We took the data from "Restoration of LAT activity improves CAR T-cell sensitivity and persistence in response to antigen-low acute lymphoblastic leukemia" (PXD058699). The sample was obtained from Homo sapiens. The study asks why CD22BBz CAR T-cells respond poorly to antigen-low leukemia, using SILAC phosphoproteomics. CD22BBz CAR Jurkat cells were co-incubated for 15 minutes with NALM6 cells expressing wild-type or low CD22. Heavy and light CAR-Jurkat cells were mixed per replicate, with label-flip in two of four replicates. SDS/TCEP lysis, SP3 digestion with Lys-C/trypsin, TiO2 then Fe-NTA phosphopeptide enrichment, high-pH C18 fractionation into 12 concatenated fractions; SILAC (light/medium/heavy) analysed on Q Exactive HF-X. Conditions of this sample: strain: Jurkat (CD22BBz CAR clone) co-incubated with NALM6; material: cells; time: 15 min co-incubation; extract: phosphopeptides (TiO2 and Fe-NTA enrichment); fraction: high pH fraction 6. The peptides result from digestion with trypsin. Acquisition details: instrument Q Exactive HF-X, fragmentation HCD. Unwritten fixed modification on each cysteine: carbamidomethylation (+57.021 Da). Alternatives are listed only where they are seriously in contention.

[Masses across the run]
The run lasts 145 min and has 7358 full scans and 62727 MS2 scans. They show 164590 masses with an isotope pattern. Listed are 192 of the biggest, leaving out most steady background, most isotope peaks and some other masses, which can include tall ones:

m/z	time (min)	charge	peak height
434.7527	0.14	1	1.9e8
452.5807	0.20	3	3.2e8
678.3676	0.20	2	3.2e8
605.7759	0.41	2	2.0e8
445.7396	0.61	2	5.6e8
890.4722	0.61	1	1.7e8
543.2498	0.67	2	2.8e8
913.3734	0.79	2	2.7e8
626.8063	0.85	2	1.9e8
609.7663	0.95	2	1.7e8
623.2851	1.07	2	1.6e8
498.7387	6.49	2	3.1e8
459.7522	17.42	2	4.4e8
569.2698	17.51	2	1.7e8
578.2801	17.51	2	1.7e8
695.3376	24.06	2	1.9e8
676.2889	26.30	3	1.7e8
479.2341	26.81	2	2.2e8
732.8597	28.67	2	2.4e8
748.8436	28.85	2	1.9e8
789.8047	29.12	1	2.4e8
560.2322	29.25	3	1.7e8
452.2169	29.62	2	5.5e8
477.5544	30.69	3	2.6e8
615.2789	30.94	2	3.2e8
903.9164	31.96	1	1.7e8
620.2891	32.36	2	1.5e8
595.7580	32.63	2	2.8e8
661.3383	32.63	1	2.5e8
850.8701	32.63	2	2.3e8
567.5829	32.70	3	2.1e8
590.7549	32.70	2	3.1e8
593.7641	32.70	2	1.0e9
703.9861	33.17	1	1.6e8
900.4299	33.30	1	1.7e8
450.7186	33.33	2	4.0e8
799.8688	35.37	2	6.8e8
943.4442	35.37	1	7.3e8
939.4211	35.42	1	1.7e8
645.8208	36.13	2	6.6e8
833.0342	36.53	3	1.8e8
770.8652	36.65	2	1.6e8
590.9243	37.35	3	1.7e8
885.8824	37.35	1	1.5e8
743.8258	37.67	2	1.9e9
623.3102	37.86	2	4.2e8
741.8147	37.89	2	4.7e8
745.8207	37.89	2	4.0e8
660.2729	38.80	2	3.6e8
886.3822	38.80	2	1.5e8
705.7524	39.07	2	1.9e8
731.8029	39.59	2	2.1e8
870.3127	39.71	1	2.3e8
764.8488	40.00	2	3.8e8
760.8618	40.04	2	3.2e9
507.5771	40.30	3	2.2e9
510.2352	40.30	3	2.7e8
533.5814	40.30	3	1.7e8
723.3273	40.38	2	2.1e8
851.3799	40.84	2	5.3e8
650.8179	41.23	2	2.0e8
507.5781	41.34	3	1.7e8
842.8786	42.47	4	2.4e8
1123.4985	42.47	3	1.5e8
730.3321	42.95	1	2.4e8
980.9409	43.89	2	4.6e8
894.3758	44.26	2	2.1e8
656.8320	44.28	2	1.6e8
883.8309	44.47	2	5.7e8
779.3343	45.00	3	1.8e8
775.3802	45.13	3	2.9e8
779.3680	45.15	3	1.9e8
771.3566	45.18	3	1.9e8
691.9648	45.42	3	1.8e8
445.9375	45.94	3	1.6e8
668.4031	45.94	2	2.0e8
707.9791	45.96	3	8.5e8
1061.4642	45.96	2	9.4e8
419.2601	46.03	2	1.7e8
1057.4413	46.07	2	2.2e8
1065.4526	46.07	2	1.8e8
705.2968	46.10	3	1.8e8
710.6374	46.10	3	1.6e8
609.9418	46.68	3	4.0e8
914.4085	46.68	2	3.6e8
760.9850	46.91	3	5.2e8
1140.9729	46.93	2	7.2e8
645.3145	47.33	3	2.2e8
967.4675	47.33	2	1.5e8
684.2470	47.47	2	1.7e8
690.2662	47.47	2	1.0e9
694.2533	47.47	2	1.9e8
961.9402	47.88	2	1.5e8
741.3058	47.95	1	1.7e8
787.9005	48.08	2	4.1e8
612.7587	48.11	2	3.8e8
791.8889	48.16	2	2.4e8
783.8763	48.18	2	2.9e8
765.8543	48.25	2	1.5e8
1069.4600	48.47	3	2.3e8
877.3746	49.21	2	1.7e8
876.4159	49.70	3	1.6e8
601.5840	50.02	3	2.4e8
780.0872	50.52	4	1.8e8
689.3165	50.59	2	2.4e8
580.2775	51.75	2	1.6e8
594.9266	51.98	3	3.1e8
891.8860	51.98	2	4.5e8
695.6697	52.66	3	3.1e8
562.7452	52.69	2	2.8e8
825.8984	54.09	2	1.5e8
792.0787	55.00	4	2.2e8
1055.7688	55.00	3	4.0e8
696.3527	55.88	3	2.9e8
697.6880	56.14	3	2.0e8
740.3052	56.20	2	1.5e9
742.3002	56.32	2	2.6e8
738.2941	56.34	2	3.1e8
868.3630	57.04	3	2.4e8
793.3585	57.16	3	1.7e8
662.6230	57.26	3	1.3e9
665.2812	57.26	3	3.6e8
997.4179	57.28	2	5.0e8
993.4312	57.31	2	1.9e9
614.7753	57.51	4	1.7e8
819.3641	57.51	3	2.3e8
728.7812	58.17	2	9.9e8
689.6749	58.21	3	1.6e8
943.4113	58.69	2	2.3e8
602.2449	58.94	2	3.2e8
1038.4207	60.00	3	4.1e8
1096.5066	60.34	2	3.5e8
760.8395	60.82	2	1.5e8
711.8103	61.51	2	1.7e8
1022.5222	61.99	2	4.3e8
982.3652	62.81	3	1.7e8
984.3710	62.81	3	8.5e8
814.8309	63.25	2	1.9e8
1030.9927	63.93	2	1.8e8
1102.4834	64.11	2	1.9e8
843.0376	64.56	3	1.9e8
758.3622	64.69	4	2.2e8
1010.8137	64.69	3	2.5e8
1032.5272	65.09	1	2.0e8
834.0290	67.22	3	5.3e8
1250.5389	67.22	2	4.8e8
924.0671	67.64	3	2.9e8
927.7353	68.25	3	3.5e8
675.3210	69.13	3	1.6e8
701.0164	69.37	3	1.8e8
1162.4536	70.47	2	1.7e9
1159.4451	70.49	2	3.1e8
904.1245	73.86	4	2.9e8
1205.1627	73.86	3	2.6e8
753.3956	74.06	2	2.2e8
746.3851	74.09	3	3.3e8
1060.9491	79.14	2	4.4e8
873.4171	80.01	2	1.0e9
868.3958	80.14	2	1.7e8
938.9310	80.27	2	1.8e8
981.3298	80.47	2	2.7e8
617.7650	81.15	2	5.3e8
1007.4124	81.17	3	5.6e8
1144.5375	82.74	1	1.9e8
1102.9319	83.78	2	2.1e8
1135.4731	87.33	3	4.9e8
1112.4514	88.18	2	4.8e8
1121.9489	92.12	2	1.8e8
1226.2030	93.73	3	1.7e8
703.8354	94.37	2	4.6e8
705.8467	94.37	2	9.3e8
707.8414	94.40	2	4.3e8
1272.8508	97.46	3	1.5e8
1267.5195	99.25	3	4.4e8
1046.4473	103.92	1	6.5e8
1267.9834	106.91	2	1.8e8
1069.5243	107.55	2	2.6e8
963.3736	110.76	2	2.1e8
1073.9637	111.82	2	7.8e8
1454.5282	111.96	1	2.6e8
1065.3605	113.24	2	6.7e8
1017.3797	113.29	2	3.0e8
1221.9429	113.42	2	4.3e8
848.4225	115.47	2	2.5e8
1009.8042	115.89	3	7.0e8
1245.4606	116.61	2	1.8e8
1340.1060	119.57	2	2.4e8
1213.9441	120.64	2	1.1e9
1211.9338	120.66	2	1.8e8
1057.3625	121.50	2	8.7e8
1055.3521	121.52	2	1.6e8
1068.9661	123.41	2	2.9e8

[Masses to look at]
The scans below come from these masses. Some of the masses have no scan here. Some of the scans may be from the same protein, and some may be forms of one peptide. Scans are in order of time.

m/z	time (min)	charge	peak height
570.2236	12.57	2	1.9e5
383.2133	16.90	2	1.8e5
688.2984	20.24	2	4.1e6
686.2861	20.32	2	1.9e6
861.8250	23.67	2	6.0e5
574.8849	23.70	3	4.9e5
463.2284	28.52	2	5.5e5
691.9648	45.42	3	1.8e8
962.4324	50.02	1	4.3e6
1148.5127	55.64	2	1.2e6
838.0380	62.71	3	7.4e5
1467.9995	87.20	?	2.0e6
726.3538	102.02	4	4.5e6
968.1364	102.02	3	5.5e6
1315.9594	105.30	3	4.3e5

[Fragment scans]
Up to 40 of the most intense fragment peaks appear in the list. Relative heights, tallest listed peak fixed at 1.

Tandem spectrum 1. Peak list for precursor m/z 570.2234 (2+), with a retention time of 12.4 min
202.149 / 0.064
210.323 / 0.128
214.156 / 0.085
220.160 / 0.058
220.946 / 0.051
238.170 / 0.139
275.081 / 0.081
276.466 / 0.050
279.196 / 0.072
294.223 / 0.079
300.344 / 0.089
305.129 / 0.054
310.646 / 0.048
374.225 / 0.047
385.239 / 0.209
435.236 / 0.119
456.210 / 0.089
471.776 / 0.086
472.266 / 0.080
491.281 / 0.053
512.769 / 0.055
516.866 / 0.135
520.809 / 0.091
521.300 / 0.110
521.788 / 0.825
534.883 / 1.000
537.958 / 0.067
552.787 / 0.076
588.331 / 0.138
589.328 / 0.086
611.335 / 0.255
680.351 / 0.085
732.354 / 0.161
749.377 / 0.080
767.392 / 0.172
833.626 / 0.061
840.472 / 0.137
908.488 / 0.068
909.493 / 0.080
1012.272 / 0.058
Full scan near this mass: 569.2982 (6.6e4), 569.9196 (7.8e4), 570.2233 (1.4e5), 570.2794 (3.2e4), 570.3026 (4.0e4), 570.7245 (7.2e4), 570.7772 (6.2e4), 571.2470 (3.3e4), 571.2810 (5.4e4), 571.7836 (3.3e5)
Rank 1: NCSS(ph)PEFSK(+4), probable, 90%; alternatively NCS(ph)SPEFSK(+4), outside chance, 10%
Same sequence; the site is what is uncertain.
Protein: Copine-1 (CPNE1, Q99829)
Peak assignments, assuming the first: y2-H2O = 220.160 | y2 = 238.170 | b2 = 275.081 | y3 = 385.239 | y5 = 611.335 | y6-H3PO4 = 680.351 | y7-H3PO4 = 767.392

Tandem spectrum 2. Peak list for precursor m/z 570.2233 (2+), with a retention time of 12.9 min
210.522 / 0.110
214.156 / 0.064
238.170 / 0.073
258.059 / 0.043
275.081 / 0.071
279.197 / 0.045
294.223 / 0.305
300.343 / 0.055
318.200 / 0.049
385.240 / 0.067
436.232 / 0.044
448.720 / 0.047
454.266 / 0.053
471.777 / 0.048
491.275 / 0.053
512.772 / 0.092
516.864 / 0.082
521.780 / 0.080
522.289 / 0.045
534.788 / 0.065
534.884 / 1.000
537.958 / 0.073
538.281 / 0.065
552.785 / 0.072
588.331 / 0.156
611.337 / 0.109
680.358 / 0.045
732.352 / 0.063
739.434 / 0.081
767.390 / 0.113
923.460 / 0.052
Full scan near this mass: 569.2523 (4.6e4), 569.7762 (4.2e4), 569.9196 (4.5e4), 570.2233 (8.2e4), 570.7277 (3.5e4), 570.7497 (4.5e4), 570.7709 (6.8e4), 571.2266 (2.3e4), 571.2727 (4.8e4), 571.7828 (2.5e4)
The same precursor as scan 1 and at about the same time. The peaks in common include that scan's b2, y2, y3 and y5.
Rank 1: NCSS(ph)PEFSK(+4), probable, 95%; alternatively NCS(ph)SPEFSK(+4), outside chance, 5%
Same sequence; the site is what is uncertain.
Protein: Copine-1 (CPNE1, Q99829)
Peak assignments, assuming the first: y2 = 238.170 | b2-NH3 = 258.059 | b2 = 275.081 | y3 = 385.240 | y5 = 611.337 | y6-H3PO4 = 680.358 | y7-H3PO4 = 767.390

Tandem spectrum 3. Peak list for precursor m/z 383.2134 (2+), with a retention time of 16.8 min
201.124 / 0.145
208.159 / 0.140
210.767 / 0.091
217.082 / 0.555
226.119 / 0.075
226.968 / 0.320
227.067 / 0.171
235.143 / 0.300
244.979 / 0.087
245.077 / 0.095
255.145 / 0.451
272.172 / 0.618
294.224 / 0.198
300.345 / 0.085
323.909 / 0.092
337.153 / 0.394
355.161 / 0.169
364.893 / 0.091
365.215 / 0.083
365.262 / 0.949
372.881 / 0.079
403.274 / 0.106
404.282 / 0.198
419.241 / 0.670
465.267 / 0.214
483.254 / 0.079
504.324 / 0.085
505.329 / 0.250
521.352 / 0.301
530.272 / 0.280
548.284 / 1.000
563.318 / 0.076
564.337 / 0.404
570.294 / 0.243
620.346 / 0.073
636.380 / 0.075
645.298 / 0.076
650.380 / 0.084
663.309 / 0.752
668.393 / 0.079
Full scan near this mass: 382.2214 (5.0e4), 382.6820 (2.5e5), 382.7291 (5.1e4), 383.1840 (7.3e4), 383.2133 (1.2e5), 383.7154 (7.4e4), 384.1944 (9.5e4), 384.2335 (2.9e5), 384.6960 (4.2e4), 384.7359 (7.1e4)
Rank 1: EDGVALR(+6), secure, 98%
Protein: Transcription factor 4 (TCF4, P15884)
Peak assignments: a2 = 217.082 | b2-H2O = 227.067 | b2 = 245.077 | y2 = 294.224 | y3 = 365.262 | y5-NH3 = 504.324 | y5 = 521.352 | y6 = 636.380

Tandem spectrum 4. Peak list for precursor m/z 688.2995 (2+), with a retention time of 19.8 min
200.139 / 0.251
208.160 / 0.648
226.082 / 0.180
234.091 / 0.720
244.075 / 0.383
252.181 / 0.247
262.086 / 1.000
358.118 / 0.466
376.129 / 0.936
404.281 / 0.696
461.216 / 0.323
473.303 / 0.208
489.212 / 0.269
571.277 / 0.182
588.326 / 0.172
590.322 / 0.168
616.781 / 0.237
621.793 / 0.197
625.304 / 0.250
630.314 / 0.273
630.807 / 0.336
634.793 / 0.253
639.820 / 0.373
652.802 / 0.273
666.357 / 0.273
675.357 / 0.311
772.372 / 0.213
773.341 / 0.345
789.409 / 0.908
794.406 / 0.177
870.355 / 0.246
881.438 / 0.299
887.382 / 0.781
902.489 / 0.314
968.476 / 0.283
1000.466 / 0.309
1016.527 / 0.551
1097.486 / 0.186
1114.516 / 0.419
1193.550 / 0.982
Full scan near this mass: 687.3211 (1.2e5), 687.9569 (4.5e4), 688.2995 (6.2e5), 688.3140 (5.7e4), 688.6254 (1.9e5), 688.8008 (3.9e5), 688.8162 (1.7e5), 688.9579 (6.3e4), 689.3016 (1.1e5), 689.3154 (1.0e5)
Rank 1: CTNINSDS(ph)PVGK(+4), secure, 99%
Protein: Protein aurora borealis (BORA, Q6PGQ7)
Peak assignments: y2 = 208.160 | a2 = 234.091 | b2-H2O = 244.075 | b2 = 262.086 | b3-H2O = 358.118 | b3 = 376.129 | y4 = 404.281 | a4 = 461.216 | y5-H3PO4 = 473.303 | b4 = 489.212 | y5 = 571.277 | y6-H3PO4 = 588.326 | y7-H3PO4 = 675.357 | y7 = 773.341 | y8-H3PO4 = 789.409 | y8-NH3 = 870.355 | y8 = 887.382 | y9-H3PO4 = 902.489 | y9 = 1000.466 | y10-H3PO4 = 1016.527 | y10-NH3 = 1097.486 | y10 = 1114.516

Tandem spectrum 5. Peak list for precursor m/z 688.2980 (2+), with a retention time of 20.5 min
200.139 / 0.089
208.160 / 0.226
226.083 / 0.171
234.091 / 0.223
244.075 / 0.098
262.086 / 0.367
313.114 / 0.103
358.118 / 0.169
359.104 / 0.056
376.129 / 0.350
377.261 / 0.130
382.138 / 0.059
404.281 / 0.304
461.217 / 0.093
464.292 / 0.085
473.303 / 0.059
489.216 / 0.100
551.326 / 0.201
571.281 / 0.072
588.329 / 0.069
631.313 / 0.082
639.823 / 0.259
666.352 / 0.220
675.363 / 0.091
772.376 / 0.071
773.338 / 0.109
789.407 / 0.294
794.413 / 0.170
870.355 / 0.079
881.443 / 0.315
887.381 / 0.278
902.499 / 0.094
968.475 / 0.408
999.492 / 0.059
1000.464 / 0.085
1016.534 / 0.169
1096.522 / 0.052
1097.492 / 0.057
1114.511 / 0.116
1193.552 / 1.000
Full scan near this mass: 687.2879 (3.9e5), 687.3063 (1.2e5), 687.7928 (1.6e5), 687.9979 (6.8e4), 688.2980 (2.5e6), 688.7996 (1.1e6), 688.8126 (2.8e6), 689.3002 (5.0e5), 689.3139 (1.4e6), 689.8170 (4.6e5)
Same precursor as scan 4. Recurring here: scan 4's b4, y2, y4, y5, y7, y8, y9 and y10.
Rank 1: CTNINSDS(ph)PVGK(+4), secure, 99%
Protein: Protein aurora borealis (BORA, Q6PGQ7)
Peak assignments: y2 = 208.160 | a2 = 234.091 | b2-H2O = 244.075 | b2 = 262.086 | b3-H2O = 358.118 | b3-NH3 = 359.104 | b3 = 376.129 | y4 = 404.281 | a4 = 461.217 | y5-H3PO4 = 473.303 | b4 = 489.216 | y5 = 571.281 | y6-H3PO4 = 588.329 | y7-H3PO4 = 675.363 | y7 = 773.338 | y8-H3PO4 = 789.407 | y8-NH3 = 870.355 | y8 = 887.381 | y9 = 1000.464 | y10-H3PO4 = 1016.534 | y10-NH3 = 1097.492 | y10 = 1114.511

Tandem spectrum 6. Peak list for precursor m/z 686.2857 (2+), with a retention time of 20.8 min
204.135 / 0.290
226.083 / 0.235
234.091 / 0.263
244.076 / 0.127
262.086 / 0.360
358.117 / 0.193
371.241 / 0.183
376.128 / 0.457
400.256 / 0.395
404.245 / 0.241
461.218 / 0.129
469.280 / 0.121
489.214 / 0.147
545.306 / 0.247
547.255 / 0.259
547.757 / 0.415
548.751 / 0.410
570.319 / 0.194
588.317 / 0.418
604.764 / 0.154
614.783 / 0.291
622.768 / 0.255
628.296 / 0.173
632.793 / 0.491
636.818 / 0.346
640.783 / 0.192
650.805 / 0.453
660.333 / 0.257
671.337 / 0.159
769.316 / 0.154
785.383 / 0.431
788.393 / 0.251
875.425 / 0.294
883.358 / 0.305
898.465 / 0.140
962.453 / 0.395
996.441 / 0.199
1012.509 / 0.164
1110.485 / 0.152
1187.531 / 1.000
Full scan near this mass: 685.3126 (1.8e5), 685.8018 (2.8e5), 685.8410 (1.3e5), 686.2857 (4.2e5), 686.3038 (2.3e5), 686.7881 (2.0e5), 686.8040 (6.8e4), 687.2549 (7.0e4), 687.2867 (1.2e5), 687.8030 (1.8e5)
Relative to scan 5, the neutral mass is about 4.02 Da lighter. Shared peaks include scan 5's b2, b3 and b4. Moved by the same mass: scan 5's y2 to 204.135, y4 to 400.256, y7 to 769.316, y8 to 883.358, y9 to 996.441.
Rank 1: CTNINSDS(ph)PVGK, probable, 95%
Protein: Protein aurora borealis (BORA, Q6PGQ7)
Peak assignments: y2 = 204.135 | a2 = 234.091 | b2-H2O = 244.076 | b2 = 262.086 | b3-H2O = 358.117 | b3 = 376.128 | y4 = 400.256 | a4 = 461.218 | y5-H3PO4 = 469.280 | b4 = 489.214 | y7-H3PO4 = 671.337 | y7 = 769.316 | y8-H3PO4 = 785.383 | y8 = 883.358 | y9-H3PO4 = 898.465 | y9 = 996.441 | y10-H3PO4 = 1012.509 | y10 = 1110.485

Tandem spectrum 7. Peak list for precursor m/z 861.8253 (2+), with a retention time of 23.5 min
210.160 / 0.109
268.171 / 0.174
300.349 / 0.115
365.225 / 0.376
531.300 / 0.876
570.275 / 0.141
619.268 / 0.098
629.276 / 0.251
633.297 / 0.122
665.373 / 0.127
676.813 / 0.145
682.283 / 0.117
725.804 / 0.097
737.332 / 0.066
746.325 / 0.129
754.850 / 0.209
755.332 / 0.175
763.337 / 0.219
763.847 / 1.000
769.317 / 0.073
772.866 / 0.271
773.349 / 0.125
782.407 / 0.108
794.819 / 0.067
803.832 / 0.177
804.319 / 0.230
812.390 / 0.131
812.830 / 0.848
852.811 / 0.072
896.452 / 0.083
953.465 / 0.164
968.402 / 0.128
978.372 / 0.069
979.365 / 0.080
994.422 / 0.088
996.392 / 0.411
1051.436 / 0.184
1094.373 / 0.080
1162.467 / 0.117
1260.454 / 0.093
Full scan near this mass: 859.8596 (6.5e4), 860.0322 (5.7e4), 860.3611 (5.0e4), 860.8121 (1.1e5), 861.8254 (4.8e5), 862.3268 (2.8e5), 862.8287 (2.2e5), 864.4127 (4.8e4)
Rank 1: SSSGS(ph)WGNGGHPS(ph)PSR(+6), probable, 85%; alternatively SSS(ph)GSWGNGGHPS(ph)PSR(+6), outside chance, 10%
Same sequence; the site is what is uncertain.
Protein: Transcription factor 4 (TCF4, P15884)
Peak assignments, assuming the first: y2 = 268.171 | y3 = 365.225 | y5-H3PO4 = 531.300 | y11-H3PO4^2 = 570.275 | y11^2 = 619.268 | y5 = 629.276 | y13-H3PO4^2 = 682.283 | y14-H3PO4^2 = 725.804 | y15-H3PO4^2 = 769.317 | y8-H3PO4 = 782.407 | prec-H3PO4^2 = 812.830 | prec-H2O^2 = 852.811 | y9-H3PO4 = 896.452 | y10-H3PO4 = 953.465 | y9 = 994.422 | b11-H3PO4 = 996.392 | y10 = 1051.436 | b11 = 1094.373 | b13-H3PO4 = 1260.454

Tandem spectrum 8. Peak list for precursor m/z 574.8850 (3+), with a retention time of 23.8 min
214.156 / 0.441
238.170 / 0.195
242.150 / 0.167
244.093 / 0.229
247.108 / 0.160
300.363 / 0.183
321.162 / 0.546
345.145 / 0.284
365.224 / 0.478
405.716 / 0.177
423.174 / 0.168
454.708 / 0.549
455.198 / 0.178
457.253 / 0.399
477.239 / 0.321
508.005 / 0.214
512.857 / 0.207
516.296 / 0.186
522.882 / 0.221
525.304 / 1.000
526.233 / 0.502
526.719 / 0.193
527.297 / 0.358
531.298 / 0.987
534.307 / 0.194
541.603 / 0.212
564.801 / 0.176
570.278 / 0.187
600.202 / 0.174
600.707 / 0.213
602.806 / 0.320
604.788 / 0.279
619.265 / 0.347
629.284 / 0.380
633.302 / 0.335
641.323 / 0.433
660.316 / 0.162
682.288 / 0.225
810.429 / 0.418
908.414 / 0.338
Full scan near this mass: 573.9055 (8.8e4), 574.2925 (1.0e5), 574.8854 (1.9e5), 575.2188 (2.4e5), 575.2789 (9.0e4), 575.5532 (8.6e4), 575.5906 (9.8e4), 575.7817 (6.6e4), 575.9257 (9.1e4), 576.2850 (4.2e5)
Rank 1: SSSGS(ph)WGNGGHPS(ph)PSR(+6), outside chance, 35%; alternatively S(ph)SSGSWGNGGHPS(ph)PSR(+6), outside chance, 25%; alternatively SS(ph)SGSWGNGGHPS(ph)PSR(+6), outside chance, 15%; alternatively SSS(ph)GSWGNGGHPS(ph)PSR(+6), outside chance, 15%
Same sequence; the site is what is uncertain.
Protein: Transcription factor 4 (TCF4, P15884)
Peak assignments, assuming the first: b3-H2O = 244.093 | y3 = 365.224 | y10-H3PO4^2 = 477.239 | y10^2 = 526.233 | y5-H3PO4 = 531.298 | y11-H3PO4^2 = 570.278 | y11^2 = 619.265 | y5 = 629.284 | y13-H3PO4^2 = 682.288

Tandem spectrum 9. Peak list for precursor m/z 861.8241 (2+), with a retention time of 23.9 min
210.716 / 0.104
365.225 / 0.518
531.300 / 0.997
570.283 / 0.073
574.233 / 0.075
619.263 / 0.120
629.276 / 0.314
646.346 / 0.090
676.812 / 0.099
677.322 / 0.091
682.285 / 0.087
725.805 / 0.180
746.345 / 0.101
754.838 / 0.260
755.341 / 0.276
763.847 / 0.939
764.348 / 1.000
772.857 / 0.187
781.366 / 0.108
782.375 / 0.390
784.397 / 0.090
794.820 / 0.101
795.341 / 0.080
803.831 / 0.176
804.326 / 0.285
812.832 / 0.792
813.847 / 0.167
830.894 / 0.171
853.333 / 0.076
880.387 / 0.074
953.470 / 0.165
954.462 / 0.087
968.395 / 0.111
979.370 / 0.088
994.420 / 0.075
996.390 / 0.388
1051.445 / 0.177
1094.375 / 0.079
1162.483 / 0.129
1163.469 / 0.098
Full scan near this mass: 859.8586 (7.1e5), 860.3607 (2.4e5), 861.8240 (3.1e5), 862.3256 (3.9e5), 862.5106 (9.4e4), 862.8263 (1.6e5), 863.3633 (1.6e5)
Same precursor as scan 7 and at about the same time. The peaks in common include scan 7's b11, y3, y5, y9, y10 and y11^2.
Rank 1: SSSGS(ph)WGNGGHPS(ph)PSR(+6), probable, 85%; alternatively SSS(ph)GSWGNGGHPS(ph)PSR(+6), outside chance, 5%
Same sequence; the site is what is uncertain.
Protein: Transcription factor 4 (TCF4, P15884)
Peak assignments, assuming the first: y3 = 365.225 | y5-H3PO4 = 531.300 | y11-H3PO4^2 = 570.283 | b6-H3PO4 = 574.233 | y11^2 = 619.263 | y5 = 629.276 | y13-H3PO4^2 = 682.285 | y14-H3PO4^2 = 725.805 | prec-H3PO4^2 = 812.832 | y8 = 880.387 | y10-H3PO4 = 953.470 | y9 = 994.420 | b11-H3PO4 = 996.390 | y10 = 1051.445 | b11 = 1094.375

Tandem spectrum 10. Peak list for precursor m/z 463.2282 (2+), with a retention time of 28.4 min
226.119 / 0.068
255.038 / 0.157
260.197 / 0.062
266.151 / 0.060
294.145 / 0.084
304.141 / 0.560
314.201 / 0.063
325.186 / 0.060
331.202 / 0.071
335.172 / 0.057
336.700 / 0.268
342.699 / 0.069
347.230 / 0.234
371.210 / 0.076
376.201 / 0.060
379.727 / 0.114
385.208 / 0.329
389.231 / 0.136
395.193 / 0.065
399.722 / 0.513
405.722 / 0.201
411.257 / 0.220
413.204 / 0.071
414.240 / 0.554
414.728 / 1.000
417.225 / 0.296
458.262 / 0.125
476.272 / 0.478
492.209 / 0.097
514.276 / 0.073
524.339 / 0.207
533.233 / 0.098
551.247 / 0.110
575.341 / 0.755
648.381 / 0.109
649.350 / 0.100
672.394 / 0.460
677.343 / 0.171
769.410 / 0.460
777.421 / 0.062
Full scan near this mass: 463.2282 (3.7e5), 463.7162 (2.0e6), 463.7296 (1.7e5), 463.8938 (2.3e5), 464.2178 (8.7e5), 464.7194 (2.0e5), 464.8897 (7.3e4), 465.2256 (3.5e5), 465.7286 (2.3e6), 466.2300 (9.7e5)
Rank 1: S(ph)PHIPYK(+4), secure, 99%
Protein: Ubiquitin carboxyl-terminal hydrolase 22 (USP22, Q9UPT9)
Peak assignments: b3-H3PO4 = 304.141 | y2 = 314.201 | y5^2 = 331.202 | y6-NH3^2 = 371.210 | y6^2 = 379.727 | y3 = 411.257 | prec-H3PO4^2 = 414.240 | b4-H3PO4 = 417.225 | b5-H3PO4 = 514.276 | y4 = 524.339 | b6-H3PO4 = 677.343

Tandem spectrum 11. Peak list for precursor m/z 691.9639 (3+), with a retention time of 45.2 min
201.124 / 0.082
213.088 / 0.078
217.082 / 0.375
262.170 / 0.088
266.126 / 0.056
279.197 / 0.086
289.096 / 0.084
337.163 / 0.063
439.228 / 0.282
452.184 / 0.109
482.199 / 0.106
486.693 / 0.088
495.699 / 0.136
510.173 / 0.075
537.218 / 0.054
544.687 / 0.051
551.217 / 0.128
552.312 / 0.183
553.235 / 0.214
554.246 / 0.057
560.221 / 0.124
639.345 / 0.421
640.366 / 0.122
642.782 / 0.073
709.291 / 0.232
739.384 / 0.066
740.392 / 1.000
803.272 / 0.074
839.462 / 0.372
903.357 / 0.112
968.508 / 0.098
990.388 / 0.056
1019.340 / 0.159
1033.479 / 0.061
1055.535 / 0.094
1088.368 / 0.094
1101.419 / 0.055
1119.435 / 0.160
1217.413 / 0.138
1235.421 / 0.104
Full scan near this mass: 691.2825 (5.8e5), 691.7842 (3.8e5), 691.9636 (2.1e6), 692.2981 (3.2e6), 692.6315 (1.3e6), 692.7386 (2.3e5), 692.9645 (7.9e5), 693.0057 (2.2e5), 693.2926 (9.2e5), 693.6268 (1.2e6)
Rank 1: no confident match

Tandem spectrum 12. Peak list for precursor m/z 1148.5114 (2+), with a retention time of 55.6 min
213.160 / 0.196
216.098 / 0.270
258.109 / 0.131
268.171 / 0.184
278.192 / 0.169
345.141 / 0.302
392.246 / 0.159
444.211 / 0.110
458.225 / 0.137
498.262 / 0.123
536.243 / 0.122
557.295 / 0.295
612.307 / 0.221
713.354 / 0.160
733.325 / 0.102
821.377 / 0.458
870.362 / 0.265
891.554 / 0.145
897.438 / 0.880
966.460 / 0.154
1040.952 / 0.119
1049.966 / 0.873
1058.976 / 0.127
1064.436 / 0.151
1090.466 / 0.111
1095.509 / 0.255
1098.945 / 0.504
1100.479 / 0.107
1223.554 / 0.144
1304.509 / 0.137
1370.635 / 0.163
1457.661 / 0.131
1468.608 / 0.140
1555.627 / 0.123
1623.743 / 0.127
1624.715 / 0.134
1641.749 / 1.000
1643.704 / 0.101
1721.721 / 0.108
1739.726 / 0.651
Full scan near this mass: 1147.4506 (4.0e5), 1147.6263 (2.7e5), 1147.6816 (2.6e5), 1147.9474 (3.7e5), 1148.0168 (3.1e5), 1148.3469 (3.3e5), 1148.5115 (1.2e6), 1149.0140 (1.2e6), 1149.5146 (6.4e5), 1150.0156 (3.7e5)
Rank 1: VLSQEPSSFQES(ph)PSTNTESR(+6), secure, 99%
Protein: Chromodomain-helicase-DNA-binding protein 6 (CHD6, Q8TD26)
Peak assignments: b2 = 213.160 | internal-SQ = 216.098 | internal-QE = 258.109 | y2 = 268.171 | internal-SQE = 345.141 | internal-LSQE = 458.225 | y4 = 498.262 | b5 = 557.295 | y5 = 612.307 | y6 = 713.354 | y15-H3PO4^2 = 821.377 | y15^2 = 870.362 | y8 = 897.438 | y9-H3PO4 = 966.460 | y9 = 1064.436 | y19-NH3^2 = 1090.466 | y10-H3PO4 = 1095.509 | y11-H3PO4 = 1223.554 | y11-NH3 = 1304.509 | y12-H3PO4 = 1370.635 | y13-H3PO4 = 1457.661 | y12 = 1468.608 | y13 = 1555.627 | y15-H3PO4 = 1641.749 | y15-H2O = 1721.721 | y15 = 1739.726

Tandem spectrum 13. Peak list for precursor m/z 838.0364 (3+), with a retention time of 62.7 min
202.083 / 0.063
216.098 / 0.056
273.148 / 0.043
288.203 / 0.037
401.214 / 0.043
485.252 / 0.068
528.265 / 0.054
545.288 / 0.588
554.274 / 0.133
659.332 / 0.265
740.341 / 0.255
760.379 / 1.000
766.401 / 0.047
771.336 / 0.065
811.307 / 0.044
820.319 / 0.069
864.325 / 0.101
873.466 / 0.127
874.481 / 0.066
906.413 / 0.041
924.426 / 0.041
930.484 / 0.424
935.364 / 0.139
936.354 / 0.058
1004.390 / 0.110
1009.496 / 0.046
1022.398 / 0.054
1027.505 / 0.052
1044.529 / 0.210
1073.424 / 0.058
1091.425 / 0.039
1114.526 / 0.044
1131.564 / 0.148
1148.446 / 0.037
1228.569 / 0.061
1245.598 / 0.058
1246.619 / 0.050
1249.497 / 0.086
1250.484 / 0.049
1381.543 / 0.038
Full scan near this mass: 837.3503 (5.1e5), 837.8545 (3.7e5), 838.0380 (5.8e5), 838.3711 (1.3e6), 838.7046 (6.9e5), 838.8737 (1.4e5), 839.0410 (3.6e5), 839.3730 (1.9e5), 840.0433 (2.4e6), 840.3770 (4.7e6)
Rank 1: FTVHS(ph)PDASSGTNSNGITNPCIR, secure, 98%
Protein: Protein aurora borealis (BORA, Q6PGQ7)
Peak assignments: internal-NS = 202.083 | internal-TN = 216.098 | y4^2 = 273.148 | y2 = 288.203 | b4 = 485.252 | y4-NH3 = 528.265 | y4 = 545.288 | b5-H3PO4 = 554.274 | y5 = 659.332 | y6 = 760.379 | b16-H3PO4^2 = 771.336 | b16^2 = 820.319 | b7 = 864.325 | y7 = 873.466 | b9-H3PO4 = 924.426 | y8 = 930.484 | b8 = 935.364 | b9-H2O = 1004.390 | b9 = 1022.398 | y9-NH3 = 1027.505 | y9 = 1044.529 | b10-H2O = 1091.425 | y10-NH3 = 1114.526 | y10 = 1131.564 | b11-H2O = 1148.446 | y11-NH3 = 1228.569 | y11 = 1245.598 | b12-H2O = 1249.497 | b13 = 1381.543

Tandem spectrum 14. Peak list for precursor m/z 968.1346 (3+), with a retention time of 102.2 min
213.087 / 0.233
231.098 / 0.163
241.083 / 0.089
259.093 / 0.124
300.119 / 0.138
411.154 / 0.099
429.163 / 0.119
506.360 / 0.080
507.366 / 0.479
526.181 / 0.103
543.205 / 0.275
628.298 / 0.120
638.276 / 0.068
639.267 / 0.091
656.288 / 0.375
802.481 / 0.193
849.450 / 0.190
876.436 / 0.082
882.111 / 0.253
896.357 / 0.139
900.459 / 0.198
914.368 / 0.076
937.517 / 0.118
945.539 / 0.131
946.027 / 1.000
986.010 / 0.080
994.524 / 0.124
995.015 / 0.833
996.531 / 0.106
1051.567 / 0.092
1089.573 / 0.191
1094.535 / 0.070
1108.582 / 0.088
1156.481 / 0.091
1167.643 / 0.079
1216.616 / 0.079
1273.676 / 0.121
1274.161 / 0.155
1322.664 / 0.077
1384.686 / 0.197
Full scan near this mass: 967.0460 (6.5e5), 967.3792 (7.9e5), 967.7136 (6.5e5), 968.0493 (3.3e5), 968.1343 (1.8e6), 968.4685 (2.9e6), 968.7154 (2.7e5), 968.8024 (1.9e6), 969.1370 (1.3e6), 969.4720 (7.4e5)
Rank 1: EEPDSENIPQELLSNLGHPES(ph)PPR(+6)K(+4), probable, 90%
Protein: S-phase kinase-associated protein 2 (SKP2, Q13309)
Peak assignments: internal-PD = 213.087 | a2 = 231.098 | b2-H2O = 241.083 | b2 = 259.093 | internal-PDS = 300.119 | internal-EPDS = 429.163 | y4 = 507.366 | internal-PDSEN = 543.205 | internal-PDSENI = 656.288 | y7-H3PO4 = 802.481 | y23^3 = 882.111 | b8-H2O = 896.357 | y7 = 900.459 | b8 = 914.368 | y17-H3PO4^2 = 946.027 | y17-H2O^2 = 986.010 | y17^2 = 995.015 | y18^2 = 1051.567 | y9 = 1094.535 | y19^2 = 1108.582 | y21^2 = 1216.616 | y23-H3PO4^2 = 1273.676 | y23^2 = 1322.664

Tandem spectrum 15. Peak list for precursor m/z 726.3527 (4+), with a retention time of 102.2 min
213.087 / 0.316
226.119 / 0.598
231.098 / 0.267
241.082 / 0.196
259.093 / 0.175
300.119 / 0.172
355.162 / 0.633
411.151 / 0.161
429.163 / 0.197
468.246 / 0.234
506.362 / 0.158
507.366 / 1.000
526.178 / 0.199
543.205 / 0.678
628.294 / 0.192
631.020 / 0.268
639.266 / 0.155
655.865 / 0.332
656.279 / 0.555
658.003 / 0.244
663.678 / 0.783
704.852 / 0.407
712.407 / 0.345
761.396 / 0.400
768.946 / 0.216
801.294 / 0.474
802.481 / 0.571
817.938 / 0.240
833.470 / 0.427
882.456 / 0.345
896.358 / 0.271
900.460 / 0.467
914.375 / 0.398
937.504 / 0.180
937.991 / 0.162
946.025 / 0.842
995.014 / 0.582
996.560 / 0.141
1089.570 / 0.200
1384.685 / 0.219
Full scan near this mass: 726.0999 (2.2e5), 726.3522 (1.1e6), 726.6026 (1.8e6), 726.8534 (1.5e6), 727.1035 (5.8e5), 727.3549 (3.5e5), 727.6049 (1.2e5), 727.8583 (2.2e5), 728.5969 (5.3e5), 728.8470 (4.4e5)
The same neutral mass as scan 14, at another charge and at about the same time. The peaks in common include scan 14's b2, b8, y4, y7 and y17^2.
Rank 1: EEPDSENIPQELLSNLGHPES(ph)PPR(+6)K(+4), probable, 90%
Protein: S-phase kinase-associated protein 2 (SKP2, Q13309)
Peak assignments: internal-PD = 213.087 | internal-PQ = 226.119 | a2 = 231.098 | b2-H2O = 241.082 | b2 = 259.093 | internal-PDS = 300.119 | internal-PQE = 355.162 | internal-EPDS = 429.163 | internal-IPQE = 468.246 | y4 = 507.366 | internal-PDSEN = 543.205 | y12-H3PO4^2 = 655.865 | y17^3 = 663.678 | y12^2 = 704.852 | y13-H3PO4^2 = 712.407 | y13^2 = 761.396 | y14-H3PO4^2 = 768.946 | b7 = 801.294 | y7-H3PO4 = 802.481 | y14^2 = 817.938 | y15-H3PO4^2 = 833.470 | y15^2 = 882.456 | b8-H2O = 896.358 | y7 = 900.460 | b8 = 914.375 | y17-H3PO4^2 = 946.025 | y17^2 = 995.014 | y9-H3PO4 = 996.560

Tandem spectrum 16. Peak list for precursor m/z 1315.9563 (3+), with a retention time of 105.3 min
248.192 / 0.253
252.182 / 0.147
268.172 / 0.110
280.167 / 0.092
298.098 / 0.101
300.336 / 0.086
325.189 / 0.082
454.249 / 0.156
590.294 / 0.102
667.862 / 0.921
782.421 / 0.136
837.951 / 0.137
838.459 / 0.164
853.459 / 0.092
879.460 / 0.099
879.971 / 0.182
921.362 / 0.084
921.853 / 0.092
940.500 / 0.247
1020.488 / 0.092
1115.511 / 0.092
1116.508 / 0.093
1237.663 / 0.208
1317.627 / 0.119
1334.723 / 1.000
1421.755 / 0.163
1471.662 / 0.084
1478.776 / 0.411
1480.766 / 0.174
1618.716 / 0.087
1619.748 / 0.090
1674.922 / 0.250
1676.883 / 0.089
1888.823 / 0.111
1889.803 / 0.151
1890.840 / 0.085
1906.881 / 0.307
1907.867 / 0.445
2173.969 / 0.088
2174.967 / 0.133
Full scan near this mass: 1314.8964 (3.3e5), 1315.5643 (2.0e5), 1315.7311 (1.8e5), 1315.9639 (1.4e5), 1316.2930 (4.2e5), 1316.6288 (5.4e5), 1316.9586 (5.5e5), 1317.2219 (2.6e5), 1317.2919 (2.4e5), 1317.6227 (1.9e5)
Rank 1: ALASIYSPDHTNNSFSSNPST(ph)PVGSPPSLSAGTAVWSR(+6), uncertain, 40%; alternatively ALASIYS(ph)PDHTNNSFSSNPSTPVGSPPSLSAGTAVWSR(+6), outside chance, 20%; alternatively ALASIYSPDHTNNSFSSNPS(ph)TPVGSPPSLSAGTAVWSR(+6), outside chance, 10%; alternatively ALASIYSPDHTNNSFSS(ph)NPSTPVGSPPSLSAGTAVWSR(+6), outside chance, 5%
Same sequence; the site is what is uncertain.
Protein: Transcription factor 4 (TCF4, P15884), if the peptide is right
Peak assignments, assuming the first: y2 = 268.172 | b4-H2O = 325.189 | y3 = 454.249 | y13^2 = 667.862 | y7 = 782.421 | y17^2 = 837.951 | y17^2 13C = 838.459 | y8 = 853.459 | y18-H3PO4^2 = 879.460 | y9 = 940.500 | y20^2 = 1020.488 | y12 = 1237.663 | y13 = 1334.723 | y14 = 1421.755 | b14 = 1471.662 | y15 = 1478.776 | y17 = 1674.922 | b18-H2O = 1888.823 | b18-NH3 = 1889.803 | b18 = 1906.881 | b21-H3PO4 = 2173.969 | b21-H3PO4 13C = 2174.967

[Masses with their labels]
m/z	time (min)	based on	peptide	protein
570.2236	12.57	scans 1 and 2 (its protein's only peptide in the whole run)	NCSS(ph)PEFSK(+4) (site uncertain)	CPNE1 (rests on one peptide)
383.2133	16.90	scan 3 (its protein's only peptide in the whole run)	EDGVALR(+6)	TCF4 (rests on one peptide)
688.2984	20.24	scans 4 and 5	CTNINSDS(ph)PVGK(+4)	BORA
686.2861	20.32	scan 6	CTNINSDS(ph)PVGK	BORA
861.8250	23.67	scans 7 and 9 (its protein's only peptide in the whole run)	SSSGS(ph)WGNGGHPS(ph)PSR(+6) (site uncertain)	TCF4 (rests on one peptide)
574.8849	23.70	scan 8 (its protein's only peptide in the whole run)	SSSGS(ph)WGNGGHPS(ph)PSR(+6) (site uncertain)	TCF4 (rests on one peptide)
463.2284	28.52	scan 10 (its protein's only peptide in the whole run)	S(ph)PHIPYK(+4)	USP22 (rests on one peptide)
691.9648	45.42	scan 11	not assigned	-
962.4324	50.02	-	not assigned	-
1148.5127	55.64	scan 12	VLSQEPSSFQES(ph)PSTNTESR(+6)	CHD6
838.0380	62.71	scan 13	FTVHS(ph)PDASSGTNSNGITNPCIR	BORA
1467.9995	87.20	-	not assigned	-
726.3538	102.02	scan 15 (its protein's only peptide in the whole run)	EEPDSENIPQELLSNLGHPES(ph)PPR(+6)K(+4)	SKP2 (rests on one peptide)
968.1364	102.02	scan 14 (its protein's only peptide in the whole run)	EEPDSENIPQELLSNLGHPES(ph)PPR(+6)K(+4)	SKP2 (rests on one peptide)
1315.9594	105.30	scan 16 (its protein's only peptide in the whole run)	ALASIYSPDHTNNSFSSNPST(ph)PVGSPPSLSAGTAVWSR(+6) (only a guess)	TCF4, if the peptide is right (rests on one peptide)

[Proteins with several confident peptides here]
- Scans 3, 7, 8 and 9: 2 peptides of Transcription factor 4 (TCF4, P15884). These scans cover residues 54-69 and 456-462 of its 667 residues. Scan 16 may belong here too.
- Scans 4, 5, 6 and 13: 2 peptides of Protein aurora borealis (BORA, Q6PGQ7). These scans cover residues 130-141 and 295-317 of its 559 residues.